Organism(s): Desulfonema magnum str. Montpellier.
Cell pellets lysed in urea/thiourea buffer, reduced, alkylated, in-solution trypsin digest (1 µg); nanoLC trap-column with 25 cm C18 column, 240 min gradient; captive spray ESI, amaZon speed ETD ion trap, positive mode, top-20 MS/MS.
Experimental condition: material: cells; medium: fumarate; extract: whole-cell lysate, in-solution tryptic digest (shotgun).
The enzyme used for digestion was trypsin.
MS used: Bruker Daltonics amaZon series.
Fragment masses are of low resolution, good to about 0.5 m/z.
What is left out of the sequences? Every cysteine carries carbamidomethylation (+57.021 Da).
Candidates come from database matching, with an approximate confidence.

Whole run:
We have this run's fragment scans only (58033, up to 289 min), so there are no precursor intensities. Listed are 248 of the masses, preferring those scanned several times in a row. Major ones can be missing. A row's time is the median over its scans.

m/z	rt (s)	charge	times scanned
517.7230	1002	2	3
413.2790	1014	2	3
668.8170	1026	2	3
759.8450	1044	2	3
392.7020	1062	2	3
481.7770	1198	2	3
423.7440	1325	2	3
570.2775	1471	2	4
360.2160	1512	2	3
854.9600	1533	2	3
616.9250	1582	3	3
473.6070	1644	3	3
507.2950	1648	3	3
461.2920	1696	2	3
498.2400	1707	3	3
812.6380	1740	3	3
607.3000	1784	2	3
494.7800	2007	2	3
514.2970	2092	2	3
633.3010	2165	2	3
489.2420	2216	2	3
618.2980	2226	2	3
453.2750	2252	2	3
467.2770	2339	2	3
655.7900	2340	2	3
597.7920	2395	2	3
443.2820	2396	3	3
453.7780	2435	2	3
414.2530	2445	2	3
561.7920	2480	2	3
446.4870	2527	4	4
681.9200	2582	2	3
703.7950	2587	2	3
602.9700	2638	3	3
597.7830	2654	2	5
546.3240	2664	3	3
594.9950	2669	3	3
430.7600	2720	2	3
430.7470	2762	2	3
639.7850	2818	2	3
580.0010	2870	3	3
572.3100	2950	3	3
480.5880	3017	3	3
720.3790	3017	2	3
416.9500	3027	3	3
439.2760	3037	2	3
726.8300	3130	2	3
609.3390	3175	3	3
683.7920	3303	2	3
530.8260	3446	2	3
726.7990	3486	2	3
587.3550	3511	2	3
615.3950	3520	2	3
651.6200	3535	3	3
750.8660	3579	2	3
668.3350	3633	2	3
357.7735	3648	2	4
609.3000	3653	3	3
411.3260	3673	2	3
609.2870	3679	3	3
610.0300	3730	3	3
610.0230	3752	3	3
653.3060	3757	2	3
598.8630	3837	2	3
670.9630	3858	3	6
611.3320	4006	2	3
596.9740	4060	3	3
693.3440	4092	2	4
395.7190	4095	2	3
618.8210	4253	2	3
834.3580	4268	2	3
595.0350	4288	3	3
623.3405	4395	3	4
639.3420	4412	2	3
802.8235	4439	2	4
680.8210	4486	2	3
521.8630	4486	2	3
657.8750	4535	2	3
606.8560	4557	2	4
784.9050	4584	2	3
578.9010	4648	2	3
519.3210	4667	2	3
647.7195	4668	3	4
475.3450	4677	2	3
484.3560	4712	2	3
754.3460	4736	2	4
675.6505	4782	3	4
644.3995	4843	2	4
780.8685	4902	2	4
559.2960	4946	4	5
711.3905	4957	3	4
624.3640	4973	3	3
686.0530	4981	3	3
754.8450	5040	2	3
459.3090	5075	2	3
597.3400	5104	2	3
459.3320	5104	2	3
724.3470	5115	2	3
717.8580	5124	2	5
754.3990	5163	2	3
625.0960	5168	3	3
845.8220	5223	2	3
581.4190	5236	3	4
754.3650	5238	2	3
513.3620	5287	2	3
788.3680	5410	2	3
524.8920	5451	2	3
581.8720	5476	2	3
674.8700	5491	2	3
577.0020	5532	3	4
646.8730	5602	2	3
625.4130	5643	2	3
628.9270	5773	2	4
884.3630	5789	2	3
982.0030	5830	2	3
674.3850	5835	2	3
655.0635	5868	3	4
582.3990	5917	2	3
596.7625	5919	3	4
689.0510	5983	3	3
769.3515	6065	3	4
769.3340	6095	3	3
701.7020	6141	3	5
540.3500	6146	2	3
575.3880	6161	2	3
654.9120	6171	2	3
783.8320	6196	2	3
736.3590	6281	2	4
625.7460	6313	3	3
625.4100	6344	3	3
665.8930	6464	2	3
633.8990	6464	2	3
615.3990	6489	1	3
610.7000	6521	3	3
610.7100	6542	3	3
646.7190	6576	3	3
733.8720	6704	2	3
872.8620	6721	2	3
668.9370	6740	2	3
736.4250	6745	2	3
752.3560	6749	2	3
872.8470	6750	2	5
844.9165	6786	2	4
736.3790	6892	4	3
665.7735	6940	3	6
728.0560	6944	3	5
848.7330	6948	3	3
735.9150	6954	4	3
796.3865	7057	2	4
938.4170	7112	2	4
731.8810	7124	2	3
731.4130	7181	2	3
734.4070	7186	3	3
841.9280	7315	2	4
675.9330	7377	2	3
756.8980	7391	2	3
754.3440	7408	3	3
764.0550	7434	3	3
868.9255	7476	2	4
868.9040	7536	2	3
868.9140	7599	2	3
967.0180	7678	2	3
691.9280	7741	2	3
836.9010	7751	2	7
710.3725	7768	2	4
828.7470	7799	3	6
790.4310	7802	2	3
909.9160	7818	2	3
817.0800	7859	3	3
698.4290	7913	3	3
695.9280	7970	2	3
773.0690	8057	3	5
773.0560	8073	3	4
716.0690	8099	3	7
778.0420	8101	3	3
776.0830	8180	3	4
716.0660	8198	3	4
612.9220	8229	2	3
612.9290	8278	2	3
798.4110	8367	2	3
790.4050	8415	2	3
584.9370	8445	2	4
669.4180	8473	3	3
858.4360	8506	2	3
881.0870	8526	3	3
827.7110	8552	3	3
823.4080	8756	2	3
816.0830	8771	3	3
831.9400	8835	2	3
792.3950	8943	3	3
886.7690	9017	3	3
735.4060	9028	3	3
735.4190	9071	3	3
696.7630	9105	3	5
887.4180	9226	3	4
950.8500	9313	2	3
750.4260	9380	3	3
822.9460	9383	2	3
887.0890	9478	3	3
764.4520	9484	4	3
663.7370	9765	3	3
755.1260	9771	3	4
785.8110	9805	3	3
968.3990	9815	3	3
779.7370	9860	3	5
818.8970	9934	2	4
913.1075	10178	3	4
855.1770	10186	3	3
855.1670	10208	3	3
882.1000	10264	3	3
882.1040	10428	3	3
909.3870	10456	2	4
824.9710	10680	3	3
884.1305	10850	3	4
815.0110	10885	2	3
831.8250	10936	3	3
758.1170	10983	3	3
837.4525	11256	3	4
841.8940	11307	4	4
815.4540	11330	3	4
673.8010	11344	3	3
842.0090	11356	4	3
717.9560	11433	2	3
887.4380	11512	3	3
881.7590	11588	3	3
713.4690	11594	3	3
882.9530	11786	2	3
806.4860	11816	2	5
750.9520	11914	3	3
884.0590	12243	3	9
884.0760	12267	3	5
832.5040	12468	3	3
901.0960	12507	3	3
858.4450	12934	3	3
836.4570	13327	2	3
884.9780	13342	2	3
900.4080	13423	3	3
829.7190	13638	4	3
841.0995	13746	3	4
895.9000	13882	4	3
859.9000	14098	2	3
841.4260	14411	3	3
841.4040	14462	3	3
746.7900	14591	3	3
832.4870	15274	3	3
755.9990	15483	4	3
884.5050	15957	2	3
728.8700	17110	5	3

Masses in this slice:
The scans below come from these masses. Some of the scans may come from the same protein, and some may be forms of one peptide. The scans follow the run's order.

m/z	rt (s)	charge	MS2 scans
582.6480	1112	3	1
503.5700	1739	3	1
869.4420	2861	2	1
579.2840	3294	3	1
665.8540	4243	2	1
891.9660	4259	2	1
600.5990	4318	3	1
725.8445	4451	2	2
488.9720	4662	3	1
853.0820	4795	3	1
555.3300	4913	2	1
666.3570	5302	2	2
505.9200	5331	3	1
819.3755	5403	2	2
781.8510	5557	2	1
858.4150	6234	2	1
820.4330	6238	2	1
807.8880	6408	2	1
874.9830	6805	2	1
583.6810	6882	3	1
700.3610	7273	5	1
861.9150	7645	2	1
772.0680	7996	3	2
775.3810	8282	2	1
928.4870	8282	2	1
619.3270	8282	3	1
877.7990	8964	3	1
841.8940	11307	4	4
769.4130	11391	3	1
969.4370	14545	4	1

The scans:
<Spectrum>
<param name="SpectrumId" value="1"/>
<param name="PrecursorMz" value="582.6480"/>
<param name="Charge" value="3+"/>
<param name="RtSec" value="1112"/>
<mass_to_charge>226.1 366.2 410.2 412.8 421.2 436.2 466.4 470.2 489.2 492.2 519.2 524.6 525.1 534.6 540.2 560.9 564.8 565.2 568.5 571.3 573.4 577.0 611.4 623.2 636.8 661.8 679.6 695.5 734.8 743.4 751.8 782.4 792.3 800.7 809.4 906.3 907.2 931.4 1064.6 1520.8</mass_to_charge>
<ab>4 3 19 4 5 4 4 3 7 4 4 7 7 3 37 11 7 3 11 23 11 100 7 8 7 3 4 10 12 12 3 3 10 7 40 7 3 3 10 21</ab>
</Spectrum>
Fragment assignments: 611.4 y5; 410.2 y7++; 695.5 y13++; 1520.8 y14; 809.4 y15++; 540.2 y15+++; 226.1 b2; 1064.6 b10; 568.5 b11++; 743.4 b14++; 792.3 b15-NH3++; 734.8 b14-H2O++ or b14-NH3++; 577.0 precursor-H2O+++
Hits:
#1 KPMVGNNVSHAHNVNK, almost certain

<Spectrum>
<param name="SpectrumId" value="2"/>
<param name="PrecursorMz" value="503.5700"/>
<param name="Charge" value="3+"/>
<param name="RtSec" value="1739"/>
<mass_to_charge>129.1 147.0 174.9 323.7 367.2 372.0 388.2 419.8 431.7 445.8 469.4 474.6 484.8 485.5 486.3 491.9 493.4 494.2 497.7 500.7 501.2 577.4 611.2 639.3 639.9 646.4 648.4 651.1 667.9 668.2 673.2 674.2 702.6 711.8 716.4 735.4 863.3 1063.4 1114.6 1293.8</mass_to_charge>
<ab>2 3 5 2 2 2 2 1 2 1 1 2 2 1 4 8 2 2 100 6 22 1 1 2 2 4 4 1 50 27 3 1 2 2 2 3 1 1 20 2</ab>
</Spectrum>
Fragment assignments: 646.4 y5; 501.2 y8++; 1114.6 y9; 639.3 y10++; 474.6 y12+++; 735.4 b7; 491.9 y8-H2O++; 702.6 y12-H2O++; 667.9 y11++ or b12++; 497.7 precursor-H2O+++
Hits:
#1 SSGYNPEKPMENR, almost certain

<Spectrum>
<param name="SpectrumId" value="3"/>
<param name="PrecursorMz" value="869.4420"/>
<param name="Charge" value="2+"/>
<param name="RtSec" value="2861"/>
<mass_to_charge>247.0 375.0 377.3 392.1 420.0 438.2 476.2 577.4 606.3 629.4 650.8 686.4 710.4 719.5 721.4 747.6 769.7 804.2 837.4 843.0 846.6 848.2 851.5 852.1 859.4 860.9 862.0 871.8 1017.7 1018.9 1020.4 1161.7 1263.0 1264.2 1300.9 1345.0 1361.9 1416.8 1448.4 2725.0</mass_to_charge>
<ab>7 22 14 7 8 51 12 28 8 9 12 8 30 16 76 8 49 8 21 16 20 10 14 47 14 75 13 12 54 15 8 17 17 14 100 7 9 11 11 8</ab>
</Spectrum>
Fragment assignments: 377.3 y3; 476.2 y4; 577.4 y5; 747.6 y7; 846.6 y8; 1017.7 y10; 1300.9 y13; 650.8 y13++; 719.5 y14++; 769.7 y15++; 438.2 b4; 606.3 b6; 721.4 b7; 1161.7 b12; 1361.9 b14; 710.4 y14-H2O++; 1345.0 b14-NH3; 1020.4 a11; 860.9 precursor-H2O++; 1018.9 y10 M+1
Hits:
#1 AQTHPADGNVGITVTTR, almost certain

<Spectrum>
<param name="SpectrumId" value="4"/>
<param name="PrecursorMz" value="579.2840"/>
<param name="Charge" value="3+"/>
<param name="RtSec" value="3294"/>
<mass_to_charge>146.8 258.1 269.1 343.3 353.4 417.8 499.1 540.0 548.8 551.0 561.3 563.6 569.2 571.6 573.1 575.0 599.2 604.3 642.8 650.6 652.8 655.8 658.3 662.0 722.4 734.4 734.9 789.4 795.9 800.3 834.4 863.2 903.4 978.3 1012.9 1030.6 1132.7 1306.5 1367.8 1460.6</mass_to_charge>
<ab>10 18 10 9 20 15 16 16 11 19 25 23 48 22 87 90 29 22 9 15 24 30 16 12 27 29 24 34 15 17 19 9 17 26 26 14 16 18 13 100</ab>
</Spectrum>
Fragment assignments: 353.4 y6++; 834.4 y7; 417.8 y7++; 540.0 y9++; 652.8 y11++; 734.4 y12++; 800.3 y13++; 269.1 b2; 658.3 b5; 789.4 b6; 1460.6 b12; 258.1 y2-H2O; 604.3 y5 or y10++
Hits:
#1 HMYPEMIETAKEEK, almost certain

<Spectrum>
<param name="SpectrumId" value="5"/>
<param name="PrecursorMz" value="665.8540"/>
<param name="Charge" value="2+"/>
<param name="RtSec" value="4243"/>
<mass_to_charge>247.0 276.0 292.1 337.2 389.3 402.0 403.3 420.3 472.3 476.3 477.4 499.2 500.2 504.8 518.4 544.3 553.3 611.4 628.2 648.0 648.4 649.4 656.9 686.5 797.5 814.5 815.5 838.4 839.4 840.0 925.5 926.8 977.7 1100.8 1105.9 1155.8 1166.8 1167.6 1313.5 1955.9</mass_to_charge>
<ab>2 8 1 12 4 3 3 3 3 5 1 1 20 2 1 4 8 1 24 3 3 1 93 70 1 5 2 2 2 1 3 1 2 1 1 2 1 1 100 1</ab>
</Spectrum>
Fragment assignments: 389.3 y3; 476.3 y4; 686.5 y6; 814.5 y7; 553.3 y9++; 797.5 y7-NH3; 544.3 y9-H2O++; 337.2 b3-NH3; 500.2 b4-NH3; 628.2 b5-NH3; 838.4 b7-NH3; 925.5 b8-NH3; 1167.6 b10-NH3; 656.9 precursor-H2O++; 477.4 y4 M+1; 815.5 y7 M+1
Hits:
#1 QPQYQPLSLEK, almost certain

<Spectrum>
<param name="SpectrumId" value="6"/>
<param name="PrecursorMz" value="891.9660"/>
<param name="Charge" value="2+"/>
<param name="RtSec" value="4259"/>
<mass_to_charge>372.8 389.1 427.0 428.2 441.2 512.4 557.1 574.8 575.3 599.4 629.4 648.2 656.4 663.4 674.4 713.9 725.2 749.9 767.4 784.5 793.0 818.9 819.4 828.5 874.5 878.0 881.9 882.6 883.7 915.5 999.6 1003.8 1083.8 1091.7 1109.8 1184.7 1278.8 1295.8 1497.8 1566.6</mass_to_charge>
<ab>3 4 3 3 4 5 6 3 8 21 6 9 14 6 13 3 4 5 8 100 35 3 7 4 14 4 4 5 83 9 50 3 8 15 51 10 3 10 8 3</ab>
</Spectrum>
Fragment assignments: 599.4 y6; 784.5 y8; 1109.8 y11; 1295.8 y13; 648.2 y13++; 713.9 y14++; 1497.8 y15; 793.0 y16++; 674.4 b7; 999.6 b10; 1184.7 b12; 428.2 y4-NH3; 767.4 y8-NH3; 882.6 y9-NH3; 1091.7 y11-H2O; 1278.8 y13-NH3; 656.4 b7-H2O
Hits:
#1 VVSAMGEPIDGKGPLNAK, highly likely

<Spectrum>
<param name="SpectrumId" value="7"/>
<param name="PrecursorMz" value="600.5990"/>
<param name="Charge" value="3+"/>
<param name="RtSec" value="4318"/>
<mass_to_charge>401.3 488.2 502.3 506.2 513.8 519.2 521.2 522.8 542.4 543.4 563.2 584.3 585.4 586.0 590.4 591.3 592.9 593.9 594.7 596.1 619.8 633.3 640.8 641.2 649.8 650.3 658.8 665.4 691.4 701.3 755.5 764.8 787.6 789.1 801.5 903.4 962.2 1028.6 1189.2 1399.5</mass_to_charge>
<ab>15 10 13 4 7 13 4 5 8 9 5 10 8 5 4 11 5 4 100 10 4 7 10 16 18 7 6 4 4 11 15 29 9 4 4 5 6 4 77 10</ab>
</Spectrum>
Fragment assignments: 401.3 y3; 502.3 y4; 633.3 y5; 586.0 y9++; 903.4 b7; 584.3 b9++; 649.8 b10++; 1399.5 b11; 764.8 b12++; 640.8 b10-H2O++; 691.4 b11-H2O++; 594.7 precursor-H2O+++
Hits:
#1 HFQGCICYTMTEPR, almost certain

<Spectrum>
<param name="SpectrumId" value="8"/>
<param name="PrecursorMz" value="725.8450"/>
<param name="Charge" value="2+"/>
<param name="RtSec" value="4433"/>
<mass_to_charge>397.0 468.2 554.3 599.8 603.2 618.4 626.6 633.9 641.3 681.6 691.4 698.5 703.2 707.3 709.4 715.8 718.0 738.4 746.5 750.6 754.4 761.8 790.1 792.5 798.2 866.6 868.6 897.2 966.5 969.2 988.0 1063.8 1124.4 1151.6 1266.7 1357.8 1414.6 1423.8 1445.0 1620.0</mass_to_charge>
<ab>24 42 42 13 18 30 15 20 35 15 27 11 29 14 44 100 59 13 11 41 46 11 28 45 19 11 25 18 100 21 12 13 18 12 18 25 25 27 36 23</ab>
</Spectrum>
Fragment assignments: 554.3 y4; 641.3 y5; 754.4 y6; 966.5 y8; 1151.6 y10; 1266.7 y11; 633.9 y11++; 468.2 b5-NH3; 792.5 b8-H2O
Hits:
#1 LADNAPDLSPM(ox)YK, highly likely

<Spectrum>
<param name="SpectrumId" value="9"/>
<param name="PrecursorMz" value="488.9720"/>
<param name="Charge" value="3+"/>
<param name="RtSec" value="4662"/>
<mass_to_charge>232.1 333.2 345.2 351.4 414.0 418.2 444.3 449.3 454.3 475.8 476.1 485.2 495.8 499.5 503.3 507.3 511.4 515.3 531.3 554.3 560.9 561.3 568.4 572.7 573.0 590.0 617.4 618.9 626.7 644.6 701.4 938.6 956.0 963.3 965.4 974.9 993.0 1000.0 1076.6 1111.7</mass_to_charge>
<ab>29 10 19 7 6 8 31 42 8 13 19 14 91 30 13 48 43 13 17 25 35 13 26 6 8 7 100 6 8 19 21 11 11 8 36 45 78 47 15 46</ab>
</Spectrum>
Fragment assignments: 232.1 y2; 345.2 y3; 444.3 y4; 515.3 y5; 644.6 y6; 701.4 y7; 351.4 y7++; 449.3 y9++; 568.4 b5; 333.2 b6++; 476.1 b9++; 511.4 b10++; 560.9 b11++; 617.4 b12++; 554.3 y11-NH3++ or y11-H2O++
Hits:
#1 RIAQVPVGEAVLGR, almost certain

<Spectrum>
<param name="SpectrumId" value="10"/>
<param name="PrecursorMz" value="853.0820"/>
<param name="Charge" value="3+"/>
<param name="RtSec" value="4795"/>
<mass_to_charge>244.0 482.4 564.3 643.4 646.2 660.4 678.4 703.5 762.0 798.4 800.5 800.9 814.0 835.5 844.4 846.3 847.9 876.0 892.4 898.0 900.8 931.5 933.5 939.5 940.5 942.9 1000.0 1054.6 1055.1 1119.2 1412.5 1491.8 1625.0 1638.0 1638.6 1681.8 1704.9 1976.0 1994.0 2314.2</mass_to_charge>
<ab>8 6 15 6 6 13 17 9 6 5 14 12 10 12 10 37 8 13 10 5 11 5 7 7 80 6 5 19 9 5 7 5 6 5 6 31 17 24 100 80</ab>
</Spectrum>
Fragment assignments: 244.0 y2; 643.4 y11++; 1625.0 y14; 1681.8 y15; 892.4 y16++; 940.5 y17++; 1994.0 y18; 703.5 y19+++; 564.3 b5; 678.4 b6; 933.5 b9; 2314.2 b21; 931.5 y17-H2O++; 1976.0 y18-H2O; 660.4 b6-H2O; 800.5 y7-H2O or y21+++
Hits:
#1 ASYEINPTGPNQPIEKGECIDPK, highly likely

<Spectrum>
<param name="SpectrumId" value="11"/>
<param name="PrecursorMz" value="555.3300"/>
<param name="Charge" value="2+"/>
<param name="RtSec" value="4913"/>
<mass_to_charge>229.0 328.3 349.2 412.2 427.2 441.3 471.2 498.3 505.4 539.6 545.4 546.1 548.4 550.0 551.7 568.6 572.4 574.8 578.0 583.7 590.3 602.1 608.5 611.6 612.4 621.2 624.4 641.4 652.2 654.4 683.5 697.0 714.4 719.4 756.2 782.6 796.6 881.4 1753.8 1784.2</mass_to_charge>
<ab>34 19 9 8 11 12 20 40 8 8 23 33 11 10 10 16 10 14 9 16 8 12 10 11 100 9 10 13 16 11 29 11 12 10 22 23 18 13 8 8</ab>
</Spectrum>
Fragment assignments: 612.4 y6; 683.5 y7; 782.6 y8; 881.4 y9; 229.0 b2; 328.3 b3; 427.2 b4; 498.3 b5; 652.2 b7; 441.3 y4-NH3 or y9++; 546.1 precursor-H2O++
Hits:
#1 VEVVAPGVIAR, almost certain

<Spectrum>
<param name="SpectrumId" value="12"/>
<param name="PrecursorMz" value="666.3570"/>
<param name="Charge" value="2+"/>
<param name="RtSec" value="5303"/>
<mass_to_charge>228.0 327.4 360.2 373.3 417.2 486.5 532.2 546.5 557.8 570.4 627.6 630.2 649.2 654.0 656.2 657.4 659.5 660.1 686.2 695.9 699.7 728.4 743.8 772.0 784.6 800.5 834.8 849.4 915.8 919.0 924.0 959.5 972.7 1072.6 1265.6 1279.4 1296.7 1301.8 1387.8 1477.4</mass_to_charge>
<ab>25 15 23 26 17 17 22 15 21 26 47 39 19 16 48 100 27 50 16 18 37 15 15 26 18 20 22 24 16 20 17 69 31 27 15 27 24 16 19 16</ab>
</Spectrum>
Fragment assignments: 373.3 y3; 486.5 y4; 699.7 y7; 800.5 y8; 915.8 y9; 972.7 y10; 360.2 b4; 417.2 b5; 532.2 b6; 959.5 b11; 1072.6 b12; 657.4 precursor-H2O++
Hits:
#1 GCAAGDTAAAIILK, almost certain

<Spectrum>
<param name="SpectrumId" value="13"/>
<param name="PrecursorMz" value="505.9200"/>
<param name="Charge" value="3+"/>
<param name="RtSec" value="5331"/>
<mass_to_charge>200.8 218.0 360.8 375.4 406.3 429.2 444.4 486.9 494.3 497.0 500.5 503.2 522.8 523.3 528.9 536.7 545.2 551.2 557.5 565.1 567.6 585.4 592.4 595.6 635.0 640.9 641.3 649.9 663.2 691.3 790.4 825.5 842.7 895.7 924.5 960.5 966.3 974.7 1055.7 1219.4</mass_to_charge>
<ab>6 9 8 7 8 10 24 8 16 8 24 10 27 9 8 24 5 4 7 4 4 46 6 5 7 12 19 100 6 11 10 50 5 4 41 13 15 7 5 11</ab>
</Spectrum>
Fragment assignments: 444.4 y4; 557.5 y5; 825.5 y7; 924.5 y8; 1055.7 y9; 585.4 y10++; 649.9 y11++; 486.9 y12+++; 218.0 b2; 592.4 b5; 691.3 b6; 536.7 b9++; 565.1 b10++; 640.9 y11-H2O++
Hits:
#1 GCENMVHMIGVIR, almost certain

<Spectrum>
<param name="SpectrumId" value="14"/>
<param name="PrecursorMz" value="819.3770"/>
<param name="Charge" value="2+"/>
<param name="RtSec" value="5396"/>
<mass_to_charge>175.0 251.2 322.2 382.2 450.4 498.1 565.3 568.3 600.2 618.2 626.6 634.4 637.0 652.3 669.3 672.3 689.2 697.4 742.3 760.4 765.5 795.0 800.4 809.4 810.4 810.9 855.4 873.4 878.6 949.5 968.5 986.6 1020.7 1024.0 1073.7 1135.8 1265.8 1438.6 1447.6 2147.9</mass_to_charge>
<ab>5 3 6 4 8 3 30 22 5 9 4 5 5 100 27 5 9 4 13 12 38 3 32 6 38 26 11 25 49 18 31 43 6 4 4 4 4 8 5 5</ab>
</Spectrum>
Fragment assignments: 175.0 y1; 322.2 y2; 450.4 y3; 565.3 y4; 652.3 y5; 765.5 y6; 878.6 y7; 949.5 y8; 1020.7 y9; 1135.8 y10; 568.3 y10++; 618.2 b6; 689.2 b7; 760.4 b8; 873.4 b9; 986.6 b10; 1073.7 b11; 634.4 y5-H2O; 600.2 b6-H2O; 672.3 b7-NH3; 742.3 b8-H2O; 855.4 b9-H2O; 968.5 b10-H2O; 810.4 precursor-H2O++
Hits:
#1 ASENTDAALISDQFR, almost certain

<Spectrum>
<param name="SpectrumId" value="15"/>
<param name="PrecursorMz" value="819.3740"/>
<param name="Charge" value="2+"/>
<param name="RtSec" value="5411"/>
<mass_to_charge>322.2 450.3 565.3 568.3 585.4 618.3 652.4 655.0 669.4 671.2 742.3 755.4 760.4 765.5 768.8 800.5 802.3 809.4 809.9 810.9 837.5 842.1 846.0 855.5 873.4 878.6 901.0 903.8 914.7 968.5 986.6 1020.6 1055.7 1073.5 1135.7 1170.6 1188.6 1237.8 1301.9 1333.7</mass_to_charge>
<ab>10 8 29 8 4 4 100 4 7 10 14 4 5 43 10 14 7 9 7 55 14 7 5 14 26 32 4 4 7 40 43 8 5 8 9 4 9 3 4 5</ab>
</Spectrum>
The same precursor as scan 14 and at about the same time. Recurring here: scan 14's y3, y4, y5, y6, y7, y9, y10 and y10++.
Fragment assignments: 322.2 y2; 450.3 y3; 565.3 y4; 652.4 y5; 765.5 y6; 878.6 y7; 1020.6 y9; 1135.7 y10; 568.3 y10++; 618.3 b6; 760.4 b8; 873.4 b9; 986.6 b10; 1073.5 b11; 1188.6 b12; 1333.7 y12-NH3; 671.2 b7-H2O; 742.3 b8-H2O; 855.5 b9-H2O; 968.5 b10-H2O; 1170.6 b12-H2O; 810.9 precursor-H2O++
Hits:
#1 ASENTDAALISDQFR, almost certain

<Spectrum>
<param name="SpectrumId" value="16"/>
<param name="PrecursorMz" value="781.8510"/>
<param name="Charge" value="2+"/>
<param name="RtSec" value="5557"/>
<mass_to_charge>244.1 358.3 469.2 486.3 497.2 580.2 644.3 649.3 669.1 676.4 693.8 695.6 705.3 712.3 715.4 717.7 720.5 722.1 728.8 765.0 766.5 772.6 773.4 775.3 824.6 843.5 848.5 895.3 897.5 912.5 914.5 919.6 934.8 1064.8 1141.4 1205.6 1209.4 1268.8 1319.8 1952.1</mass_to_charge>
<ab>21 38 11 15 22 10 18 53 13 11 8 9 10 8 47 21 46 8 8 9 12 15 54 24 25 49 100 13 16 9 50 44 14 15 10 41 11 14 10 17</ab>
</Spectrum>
Fragment assignments: 244.1 y2; 358.3 y3; 486.3 y4; 649.3 y5; 720.5 y6; 848.5 y8; 919.6 y9; 1268.8 y12; 497.2 b4; 644.3 b5; 715.4 b6; 843.5 b8; 914.5 b9; 1205.6 b11; 1319.8 b12; 469.2 a4 or y4-NH3
Hits:
#1 YMMAFAGAAYQNPK, almost certain

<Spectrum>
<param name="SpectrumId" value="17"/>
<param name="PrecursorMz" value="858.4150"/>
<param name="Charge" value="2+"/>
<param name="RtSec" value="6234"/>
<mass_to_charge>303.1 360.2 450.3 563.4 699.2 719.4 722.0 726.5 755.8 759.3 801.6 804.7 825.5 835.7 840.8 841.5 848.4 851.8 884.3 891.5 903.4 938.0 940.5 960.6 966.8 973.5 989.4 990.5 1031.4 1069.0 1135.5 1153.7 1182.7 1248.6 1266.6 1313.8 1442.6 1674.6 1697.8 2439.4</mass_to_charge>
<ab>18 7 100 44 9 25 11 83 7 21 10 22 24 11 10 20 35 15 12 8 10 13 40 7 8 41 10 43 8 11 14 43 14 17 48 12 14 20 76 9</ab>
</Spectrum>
Fragment assignments: 303.1 y2; 450.3 y3; 563.4 y4; 726.5 y5; 825.5 y6; 940.5 y7; 1182.7 y9; 1313.8 y10; 1442.6 y11; 722.0 y11++; 891.5 b7; 990.5 b8; 1153.7 b9; 1266.6 b10; 759.3 b6-NH3; 973.5 b8-NH3; 1135.5 b9-H2O; 1248.6 b10-H2O
Hits:
#1 ICEMNQDVYIFQR, almost certain

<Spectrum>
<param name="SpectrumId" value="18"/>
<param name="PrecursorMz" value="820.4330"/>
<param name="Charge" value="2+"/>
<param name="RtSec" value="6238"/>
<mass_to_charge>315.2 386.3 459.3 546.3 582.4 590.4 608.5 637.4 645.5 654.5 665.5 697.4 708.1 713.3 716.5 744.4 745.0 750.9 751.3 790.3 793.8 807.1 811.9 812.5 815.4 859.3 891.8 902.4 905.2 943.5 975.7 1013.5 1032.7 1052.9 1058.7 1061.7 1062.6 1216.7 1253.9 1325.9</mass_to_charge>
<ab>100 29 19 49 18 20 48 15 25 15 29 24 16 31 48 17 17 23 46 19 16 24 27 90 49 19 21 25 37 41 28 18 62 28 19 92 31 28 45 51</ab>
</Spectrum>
Fragment assignments: 315.2 y3; 386.3 y4; 582.4 y6; 697.4 y7; 812.5 y8; 975.7 y9; 1032.7 y10; 1216.7 y12; 608.5 b7; 665.5 b8; 943.5 b10; 1058.7 b11; 1325.9 b14; 590.4 b7-H2O; 637.4 a8
Hits:
#1 GPVAVALGYDDPVAPAK, almost certain

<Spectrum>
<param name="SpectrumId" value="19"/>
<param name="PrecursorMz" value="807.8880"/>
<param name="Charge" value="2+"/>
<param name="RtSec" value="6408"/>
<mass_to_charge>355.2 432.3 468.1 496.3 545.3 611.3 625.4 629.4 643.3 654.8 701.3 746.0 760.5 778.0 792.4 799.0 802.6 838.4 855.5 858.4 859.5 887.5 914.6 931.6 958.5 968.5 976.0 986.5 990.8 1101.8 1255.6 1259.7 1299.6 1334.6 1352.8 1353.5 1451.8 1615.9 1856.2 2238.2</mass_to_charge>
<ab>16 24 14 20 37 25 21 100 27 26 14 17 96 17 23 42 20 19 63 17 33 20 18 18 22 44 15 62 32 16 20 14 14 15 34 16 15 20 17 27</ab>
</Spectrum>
Fragment assignments: 432.3 y4; 545.3 y5; 701.3 y7; 802.6 y8; 931.6 y9; 1352.8 y12; 1451.8 y13; 1334.6 y12-H2O; 914.6 b7 or y9-NH3; 799.0 precursor-H2O++
Hits:
#1 YVYEEETGVLDGLK, almost certain

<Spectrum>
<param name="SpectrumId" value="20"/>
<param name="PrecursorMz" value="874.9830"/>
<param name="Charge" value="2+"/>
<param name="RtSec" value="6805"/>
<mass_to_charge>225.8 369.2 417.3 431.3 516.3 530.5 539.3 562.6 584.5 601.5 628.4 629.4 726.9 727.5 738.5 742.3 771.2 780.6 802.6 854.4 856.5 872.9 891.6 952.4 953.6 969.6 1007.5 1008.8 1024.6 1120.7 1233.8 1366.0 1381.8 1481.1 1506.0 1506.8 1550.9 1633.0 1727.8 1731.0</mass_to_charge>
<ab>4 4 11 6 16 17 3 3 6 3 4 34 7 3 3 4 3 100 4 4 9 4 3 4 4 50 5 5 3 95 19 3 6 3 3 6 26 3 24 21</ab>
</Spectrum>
Fragment assignments: 780.6 y6; 1120.7 y9; 1233.8 y10; 1550.9 y13; 369.2 b4; 516.3 b5; 629.4 b6; 969.6 b9; 1506.0 b13; 891.6 y7-H2O; 1633.0 y14-NH3; 601.5 a6
Hits:
#1 VVVAFIPNEPPRWPK, almost certain

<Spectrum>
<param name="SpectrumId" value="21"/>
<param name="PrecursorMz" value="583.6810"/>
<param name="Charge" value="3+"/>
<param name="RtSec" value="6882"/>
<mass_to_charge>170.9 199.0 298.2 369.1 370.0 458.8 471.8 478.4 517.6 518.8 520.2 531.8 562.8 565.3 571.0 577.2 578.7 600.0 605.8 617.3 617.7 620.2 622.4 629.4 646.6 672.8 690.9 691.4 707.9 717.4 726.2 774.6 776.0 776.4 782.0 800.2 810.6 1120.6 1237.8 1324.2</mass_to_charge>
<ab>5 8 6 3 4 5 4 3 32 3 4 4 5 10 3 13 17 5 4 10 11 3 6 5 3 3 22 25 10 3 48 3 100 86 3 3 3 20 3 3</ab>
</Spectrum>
Same neutral mass as scan 20, in a different charge state. The peaks in common include scan 20's b4, b6 and y9.
Fragment assignments: 1120.6 y9; 617.7 y10++; 690.9 y11++; 776.0 y13++; 517.6 y13+++; 199.0 b2; 298.2 b3; 369.1 b4; 629.4 b6; 717.4 y12-H2O++; 726.2 y12++ or b7
Hits:
#1 VVVAFIPNEPPRWPK, highly likely

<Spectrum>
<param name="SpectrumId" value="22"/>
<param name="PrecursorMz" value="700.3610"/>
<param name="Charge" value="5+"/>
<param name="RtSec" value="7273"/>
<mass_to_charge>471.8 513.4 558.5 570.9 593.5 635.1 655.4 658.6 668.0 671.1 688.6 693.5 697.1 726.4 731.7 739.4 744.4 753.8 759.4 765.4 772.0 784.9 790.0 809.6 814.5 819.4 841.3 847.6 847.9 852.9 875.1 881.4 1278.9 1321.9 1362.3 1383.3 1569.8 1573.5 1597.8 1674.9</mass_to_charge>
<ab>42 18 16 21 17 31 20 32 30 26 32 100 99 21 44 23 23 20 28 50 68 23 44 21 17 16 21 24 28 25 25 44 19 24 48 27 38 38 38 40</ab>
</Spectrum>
Fragment assignments: 558.5 y6; 471.8 y10++; 671.1 y13++; 739.4 y14++; 688.6 y19+++; 772.0 y21+++; 809.6 y22+++; 847.9 y23+++; 881.4 y24+++; 744.4 b9; 593.5 b13++; 819.4 b23+++; 1278.9 b24++; 655.4 y7-H2O; 726.4 b9-H2O; 697.1 precursor-H2O^5
Hits:
#1 FPVGGTGAGITNIIHTQGWIHCHTPATDASGPVK, highly likely

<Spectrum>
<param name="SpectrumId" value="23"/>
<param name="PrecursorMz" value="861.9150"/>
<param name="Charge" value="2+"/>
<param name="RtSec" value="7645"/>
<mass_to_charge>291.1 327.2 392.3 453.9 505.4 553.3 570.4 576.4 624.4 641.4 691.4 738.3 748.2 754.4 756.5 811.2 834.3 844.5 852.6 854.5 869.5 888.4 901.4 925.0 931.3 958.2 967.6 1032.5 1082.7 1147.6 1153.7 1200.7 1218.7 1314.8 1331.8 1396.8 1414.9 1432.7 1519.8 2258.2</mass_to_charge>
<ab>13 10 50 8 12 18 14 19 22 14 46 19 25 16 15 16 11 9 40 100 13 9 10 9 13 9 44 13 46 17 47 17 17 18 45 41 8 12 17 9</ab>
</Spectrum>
Fragment assignments: 392.3 y4; 505.4 y5; 576.4 y6; 691.4 y7; 854.5 y8; 967.6 y9; 1082.7 y10; 1153.7 y11; 1396.8 y13; 327.2 b4; 570.4 b6; 641.4 b7; 756.5 b8; 869.5 b9; 1032.5 b10; 1147.6 b11; 1218.7 b12; 1331.8 b13; 1432.7 b14; 1519.8 b15; 553.3 b6-NH3; 624.4 b7-NH3; 738.3 b8-H2O; 1200.7 b12-H2O; 1314.8 b13-NH3; 1414.9 b14-H2O; 852.6 precursor-H2O++
Hits:
#1 GGIVNEADLYDAITSGK, almost certain

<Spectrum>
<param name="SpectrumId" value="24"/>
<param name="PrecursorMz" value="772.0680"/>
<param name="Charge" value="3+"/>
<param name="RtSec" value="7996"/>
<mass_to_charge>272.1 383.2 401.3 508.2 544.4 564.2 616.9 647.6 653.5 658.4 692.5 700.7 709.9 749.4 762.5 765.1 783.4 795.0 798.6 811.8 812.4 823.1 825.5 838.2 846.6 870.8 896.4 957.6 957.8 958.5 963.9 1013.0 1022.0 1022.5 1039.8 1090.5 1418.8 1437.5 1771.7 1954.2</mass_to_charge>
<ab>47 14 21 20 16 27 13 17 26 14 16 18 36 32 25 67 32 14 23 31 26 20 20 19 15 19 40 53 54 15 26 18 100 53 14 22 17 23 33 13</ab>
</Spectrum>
Fragment assignments: 272.1 y2; 401.3 y3; 564.2 y4; 692.5 y5; 749.4 y6; 896.4 y7; 544.4 b5; 1090.5 b10; 1418.8 b14; 709.9 b14++; 783.4 b15++; 811.8 b16++; 957.8 b18++; 1022.0 b19++; 383.2 y3-H2O; 700.7 b14-H2O++; 1013.0 b19-H2O++; 653.5 b13++ or y12-H2O++
Hits:
#1 IVTTETTNMVSGAIFGQYEPR, highly likely

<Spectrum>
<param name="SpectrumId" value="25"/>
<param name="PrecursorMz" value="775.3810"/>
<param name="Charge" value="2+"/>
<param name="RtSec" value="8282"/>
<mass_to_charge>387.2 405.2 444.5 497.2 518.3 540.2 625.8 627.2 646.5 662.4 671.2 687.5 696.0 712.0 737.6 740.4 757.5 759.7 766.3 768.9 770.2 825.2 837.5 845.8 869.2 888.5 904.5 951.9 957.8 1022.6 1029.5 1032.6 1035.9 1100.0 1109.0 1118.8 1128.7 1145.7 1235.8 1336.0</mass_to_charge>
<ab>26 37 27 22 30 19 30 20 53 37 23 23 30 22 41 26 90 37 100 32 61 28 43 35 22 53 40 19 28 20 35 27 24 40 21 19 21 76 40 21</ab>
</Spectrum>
Fragment assignments: 405.2 y3; 518.3 y4; 646.5 y5; 888.5 y7; 1235.8 y10; 662.4 b6; 904.5 b8; 1032.6 b9; 1145.7 b10; 387.2 y3-H2O; 497.2 b5-H2O; 757.5 b7-H2O; 1128.7 b10-NH3; 766.3 precursor-H2O++
Hits:
#1 TNVEAFIEQLEEK, almost certain

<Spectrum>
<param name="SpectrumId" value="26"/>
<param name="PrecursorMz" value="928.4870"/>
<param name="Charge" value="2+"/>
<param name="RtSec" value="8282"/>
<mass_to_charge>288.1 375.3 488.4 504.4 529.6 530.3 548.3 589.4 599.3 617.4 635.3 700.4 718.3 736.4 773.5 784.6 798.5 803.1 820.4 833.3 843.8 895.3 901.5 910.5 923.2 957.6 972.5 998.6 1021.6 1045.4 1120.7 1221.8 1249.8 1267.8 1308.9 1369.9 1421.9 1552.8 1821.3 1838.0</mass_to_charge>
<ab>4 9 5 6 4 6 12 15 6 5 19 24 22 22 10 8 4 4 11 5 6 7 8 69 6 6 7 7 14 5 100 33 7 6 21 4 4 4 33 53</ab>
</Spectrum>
Fragment assignments: 375.3 y3; 488.4 y4; 589.4 y5; 773.5 y7; 1120.7 y10; 1221.8 y11; 1308.9 y12; 1421.9 y13; 820.4 y15++; 288.1 b3; 548.3 b5; 635.3 b6; 736.4 b7; 833.3 b8; 1267.8 b12; 1552.8 b15; 530.3 b5-H2O; 617.4 b6-H2O; 718.3 b7-H2O; 1249.8 b12-H2O
Hits:
#1 TDAFLSTPSYALTLAER, almost certain

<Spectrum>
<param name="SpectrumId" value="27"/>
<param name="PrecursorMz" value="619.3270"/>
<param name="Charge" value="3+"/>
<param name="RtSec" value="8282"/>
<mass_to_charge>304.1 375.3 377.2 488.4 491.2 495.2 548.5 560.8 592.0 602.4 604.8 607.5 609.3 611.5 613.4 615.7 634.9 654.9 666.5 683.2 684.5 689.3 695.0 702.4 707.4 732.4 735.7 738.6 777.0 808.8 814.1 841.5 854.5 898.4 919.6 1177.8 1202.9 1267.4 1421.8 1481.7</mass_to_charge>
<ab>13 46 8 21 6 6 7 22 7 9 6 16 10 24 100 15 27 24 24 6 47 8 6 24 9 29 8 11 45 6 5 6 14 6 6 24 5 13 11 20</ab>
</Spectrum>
The same neutral mass as scan 26, at another charge and at about the same time. The peaks in common include scan 26's b5, b12, y3, y4 and y13.
Fragment assignments: 304.1 y2; 375.3 y3; 488.4 y4; 702.4 y6; 560.8 y10++; 611.5 y11++; 654.9 y12++; 1421.8 y13; 548.5 b5; 1267.4 b12; 1481.7 b14; 777.0 b15++; 841.5 b16++; 919.6 y8-NH3; 602.4 y11-H2O++; 732.4 b14-H2O++; 684.5 b13++ or y6-H2O; 613.4 precursor-H2O+++
Hits:
#1 TDAFLSTPSYALTLAER, almost certain

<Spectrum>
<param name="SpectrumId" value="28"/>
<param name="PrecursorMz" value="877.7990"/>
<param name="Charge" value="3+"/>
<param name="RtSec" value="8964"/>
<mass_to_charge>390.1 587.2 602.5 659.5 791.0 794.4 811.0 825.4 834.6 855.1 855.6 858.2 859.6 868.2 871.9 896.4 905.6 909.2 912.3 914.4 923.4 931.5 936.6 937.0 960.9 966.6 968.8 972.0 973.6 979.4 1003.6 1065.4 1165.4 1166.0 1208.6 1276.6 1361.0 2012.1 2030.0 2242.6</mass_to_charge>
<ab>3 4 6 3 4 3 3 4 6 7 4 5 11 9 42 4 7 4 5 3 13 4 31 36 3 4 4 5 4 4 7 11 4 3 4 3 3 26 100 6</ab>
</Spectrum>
Fragment assignments: 859.6 y7; 855.1 y15++; 2030.0 y18; 1065.4 y19++; 390.1 b3; 602.5 b5; 659.5 b6; 923.4 b8; 1361.0 b12; 2012.1 y18-H2O; 905.6 b8-H2O; 936.6 y16++ or b17++; 871.9 precursor-H2O+++
Hits:
#1 FIEIVGTYNPLLDPAEVSLKQER, highly likely

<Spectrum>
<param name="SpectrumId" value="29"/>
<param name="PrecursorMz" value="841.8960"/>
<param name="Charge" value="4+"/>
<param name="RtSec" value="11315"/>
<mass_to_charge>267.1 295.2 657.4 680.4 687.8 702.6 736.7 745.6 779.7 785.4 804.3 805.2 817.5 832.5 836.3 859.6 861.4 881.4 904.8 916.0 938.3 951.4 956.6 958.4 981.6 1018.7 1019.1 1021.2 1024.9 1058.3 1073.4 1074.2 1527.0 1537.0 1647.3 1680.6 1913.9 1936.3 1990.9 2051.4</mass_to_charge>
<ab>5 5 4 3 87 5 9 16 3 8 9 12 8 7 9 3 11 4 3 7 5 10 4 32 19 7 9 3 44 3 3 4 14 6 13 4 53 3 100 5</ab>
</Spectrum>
Fragment assignments: 956.6 y7; 687.8 y10++; 745.6 y11++; 916.0 y14++; 702.6 y16+++; 785.4 y18+++; 861.4 y20+++; 1073.4 y25+++; 295.2 b2; 881.4 b14++; 1990.9 b16; 836.3 b20+++; 817.5 y19-H2O+++; 1527.0 y24-H2O++; 267.1 a2
Hits:
#1 FFEACELDFTHHLIDDFRDPAYYTWR, highly likely

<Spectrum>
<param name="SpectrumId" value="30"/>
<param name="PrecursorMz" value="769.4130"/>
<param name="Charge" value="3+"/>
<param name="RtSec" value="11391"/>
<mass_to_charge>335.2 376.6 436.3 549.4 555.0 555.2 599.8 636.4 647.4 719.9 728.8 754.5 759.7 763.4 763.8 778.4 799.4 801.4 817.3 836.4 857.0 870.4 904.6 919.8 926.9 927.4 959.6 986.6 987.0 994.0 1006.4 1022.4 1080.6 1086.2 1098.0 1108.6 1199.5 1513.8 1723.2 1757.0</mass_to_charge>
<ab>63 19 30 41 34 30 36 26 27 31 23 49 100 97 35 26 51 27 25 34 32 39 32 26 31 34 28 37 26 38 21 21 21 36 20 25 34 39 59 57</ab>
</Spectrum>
Fragment assignments: 335.2 y3; 436.3 y4; 549.4 y5; 636.4 y6; 799.4 y7; 1108.6 y10; 555.0 y10++; 599.8 b10++; 754.5 b13++; 836.4 b14++; 986.6 b17++; 1080.6 b19++; 1006.4 b18-H2O++; 763.4 precursor-H2O+++
Hits:
#1 IEFPNTGYYLPVIYSLTGMK, highly likely

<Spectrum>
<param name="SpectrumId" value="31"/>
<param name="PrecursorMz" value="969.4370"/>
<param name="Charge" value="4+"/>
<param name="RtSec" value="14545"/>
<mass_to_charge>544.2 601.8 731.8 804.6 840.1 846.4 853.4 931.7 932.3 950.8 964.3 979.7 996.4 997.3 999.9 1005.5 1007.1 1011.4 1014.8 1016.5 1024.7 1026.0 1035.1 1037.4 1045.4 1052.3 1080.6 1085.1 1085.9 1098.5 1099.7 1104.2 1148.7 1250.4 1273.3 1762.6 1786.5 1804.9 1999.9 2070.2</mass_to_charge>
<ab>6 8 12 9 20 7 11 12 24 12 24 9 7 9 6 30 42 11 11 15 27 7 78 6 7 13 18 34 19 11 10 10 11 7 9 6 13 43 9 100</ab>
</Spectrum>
Fragment assignments: 544.2 y4; 804.6 y14++; 840.1 y15++; 1035.1 y18++; 731.8 b13++; 853.4 b15++; 1804.9 b16; 931.7 b17++; 1026.0 y18-H2O++
Hits:
#1 GRTEDMIPVAEMMDEVGFWAVETWGGATFDTMHR via the M+2 peak, highly likely

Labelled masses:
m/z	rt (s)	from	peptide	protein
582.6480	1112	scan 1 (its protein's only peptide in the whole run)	KPMVGNNVSHAHNVNK	rpmB (rests on one peptide)
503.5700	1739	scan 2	SSGYNPEKPMENR	dsrB
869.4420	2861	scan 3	AQTHPADGNVGITVTTR	Acetyl-CoA acetyltransferase (A0A975GRY0)
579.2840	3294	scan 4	HMYPEMIETAKEEK	Rubrerythrin domain-containing protein (A0A975GKX8)
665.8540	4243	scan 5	QPQYQPLSLEK	atpA
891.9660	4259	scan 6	VVSAMGEPIDGKGPLNAK	atpA
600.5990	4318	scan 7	HFQGCICYTMTEPR	Pyruvate carboxylase subunit B, PycB-like (A0A975GQF6)
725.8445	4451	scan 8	LADNAPDLSPM(ox)YK	atpA
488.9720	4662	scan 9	RIAQVPVGEAVLGR	atpA
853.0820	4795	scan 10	ASYEINPTGPNQPIEKGECIDPK	cdhC
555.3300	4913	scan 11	VEVVAPGVIAR	atpA
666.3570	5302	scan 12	GCAAGDTAAAIILK	Acetyl-CoA acetyltransferase (A0A975GRY0)
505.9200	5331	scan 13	GCENMVHMIGVIR	fhs
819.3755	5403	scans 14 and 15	ASENTDAALISDQFR	rplJ
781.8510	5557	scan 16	YMMAFAGAAYQNPK	gcdA
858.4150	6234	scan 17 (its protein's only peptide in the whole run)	ICEMNQDVYIFQR	Phospholipase domain-containing protein (A0A975GLT6) (rests on one peptide)
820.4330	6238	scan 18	GPVAVALGYDDPVAPAK	rplJ
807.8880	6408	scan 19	YVYEEETGVLDGLK	gcdA
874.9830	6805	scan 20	VVVAFIPNEPPRWPK	dsrB
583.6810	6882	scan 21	VVVAFIPNEPPRWPK	dsrB
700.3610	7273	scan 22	FPVGGTGAGITNIIHTQGWIHCHTPATDASGPVK	dsrB
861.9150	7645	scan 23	GGIVNEADLYDAITSGK	serA2
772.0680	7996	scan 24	IVTTETTNMVSGAIFGQYEPR	serA2
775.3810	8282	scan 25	TNVEAFIEQLEEK	2-hydroxyglutaryl-CoA dehydratase, D-component (A0A975GME0)
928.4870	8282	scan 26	TDAFLSTPSYALTLAER	Phenylacetate-coenzyme A ligase (A0A975BPV6)
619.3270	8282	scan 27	TDAFLSTPSYALTLAER	Phenylacetate-coenzyme A ligase (A0A975BPV6)
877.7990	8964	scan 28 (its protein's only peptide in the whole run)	FIEIVGTYNPLLDPAEVSLKQER	rpsP (rests on one peptide)
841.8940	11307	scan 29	FFEACELDFTHHLIDDFRDPAYYTWR	dsrB
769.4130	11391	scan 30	IEFPNTGYYLPVIYSLTGMK	cdhC
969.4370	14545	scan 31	GRTEDMIPVAEMMDEVGFWAVETWGGATFDTMHR via the M+2 peak	Pyruvate carboxylase subunit B, PycB-like (A0A975GQF6)

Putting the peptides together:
- Scans 2, 20, 21, 22 and 29: 4 peptides of Sulfite reductase, dissimilatory-type, subunit beta (dsrB, A0A975GSN7). These scans cover residues 5-17, 130-163, 302-316 and 350-375 of its 382 residues.
- Scans 3 and 12: 2 peptides of Acetyl-CoA acetyltransferase (dnm_074420, A0A975GRY0). These scans cover residues 247-263 and 381-394 of its 396 residues.
- Scans 5, 6, 8, 9 and 11: 5 peptides of ATP synthase subunit alpha (atpA, A0A975BXY0). These scans cover residues 93-124, 129-139, 304-316 and 431-441 of its 513 residues.
- Scans 7 and 31: 2 peptides of Pyruvate carboxylase subunit B, PycB-like (dnm_059070, A0A975GQF6). These scans cover residues 44-77 and 159-172 of its 689 residues.
- Scans 10 and 30: 2 peptides of CO-methylating acetyl-CoA synthase (cdhC, A0A975BGZ4). These scans cover residues 37-56 and 546-568 of its 737 residues.
- Scans 14, 15 and 18: 2 peptides of Large ribosomal subunit protein uL10 (rplJ, A0A975BHY6). These scans cover residues 69-100 of its 180 residues.
- Scans 16 and 19: 2 peptides of Glutaconyl-CoA decarboxylase, subunit alpha (gcdA, A0A975BV09). These scans cover residues 265-278 and 548-561 of its 577 residues.
- Scans 23 and 24: 2 peptides of D-3-phosphoglycerate dehydrogenase (serA2, A0A975GS90). These scans cover residues 232-248 and 417-437 of its 526 residues.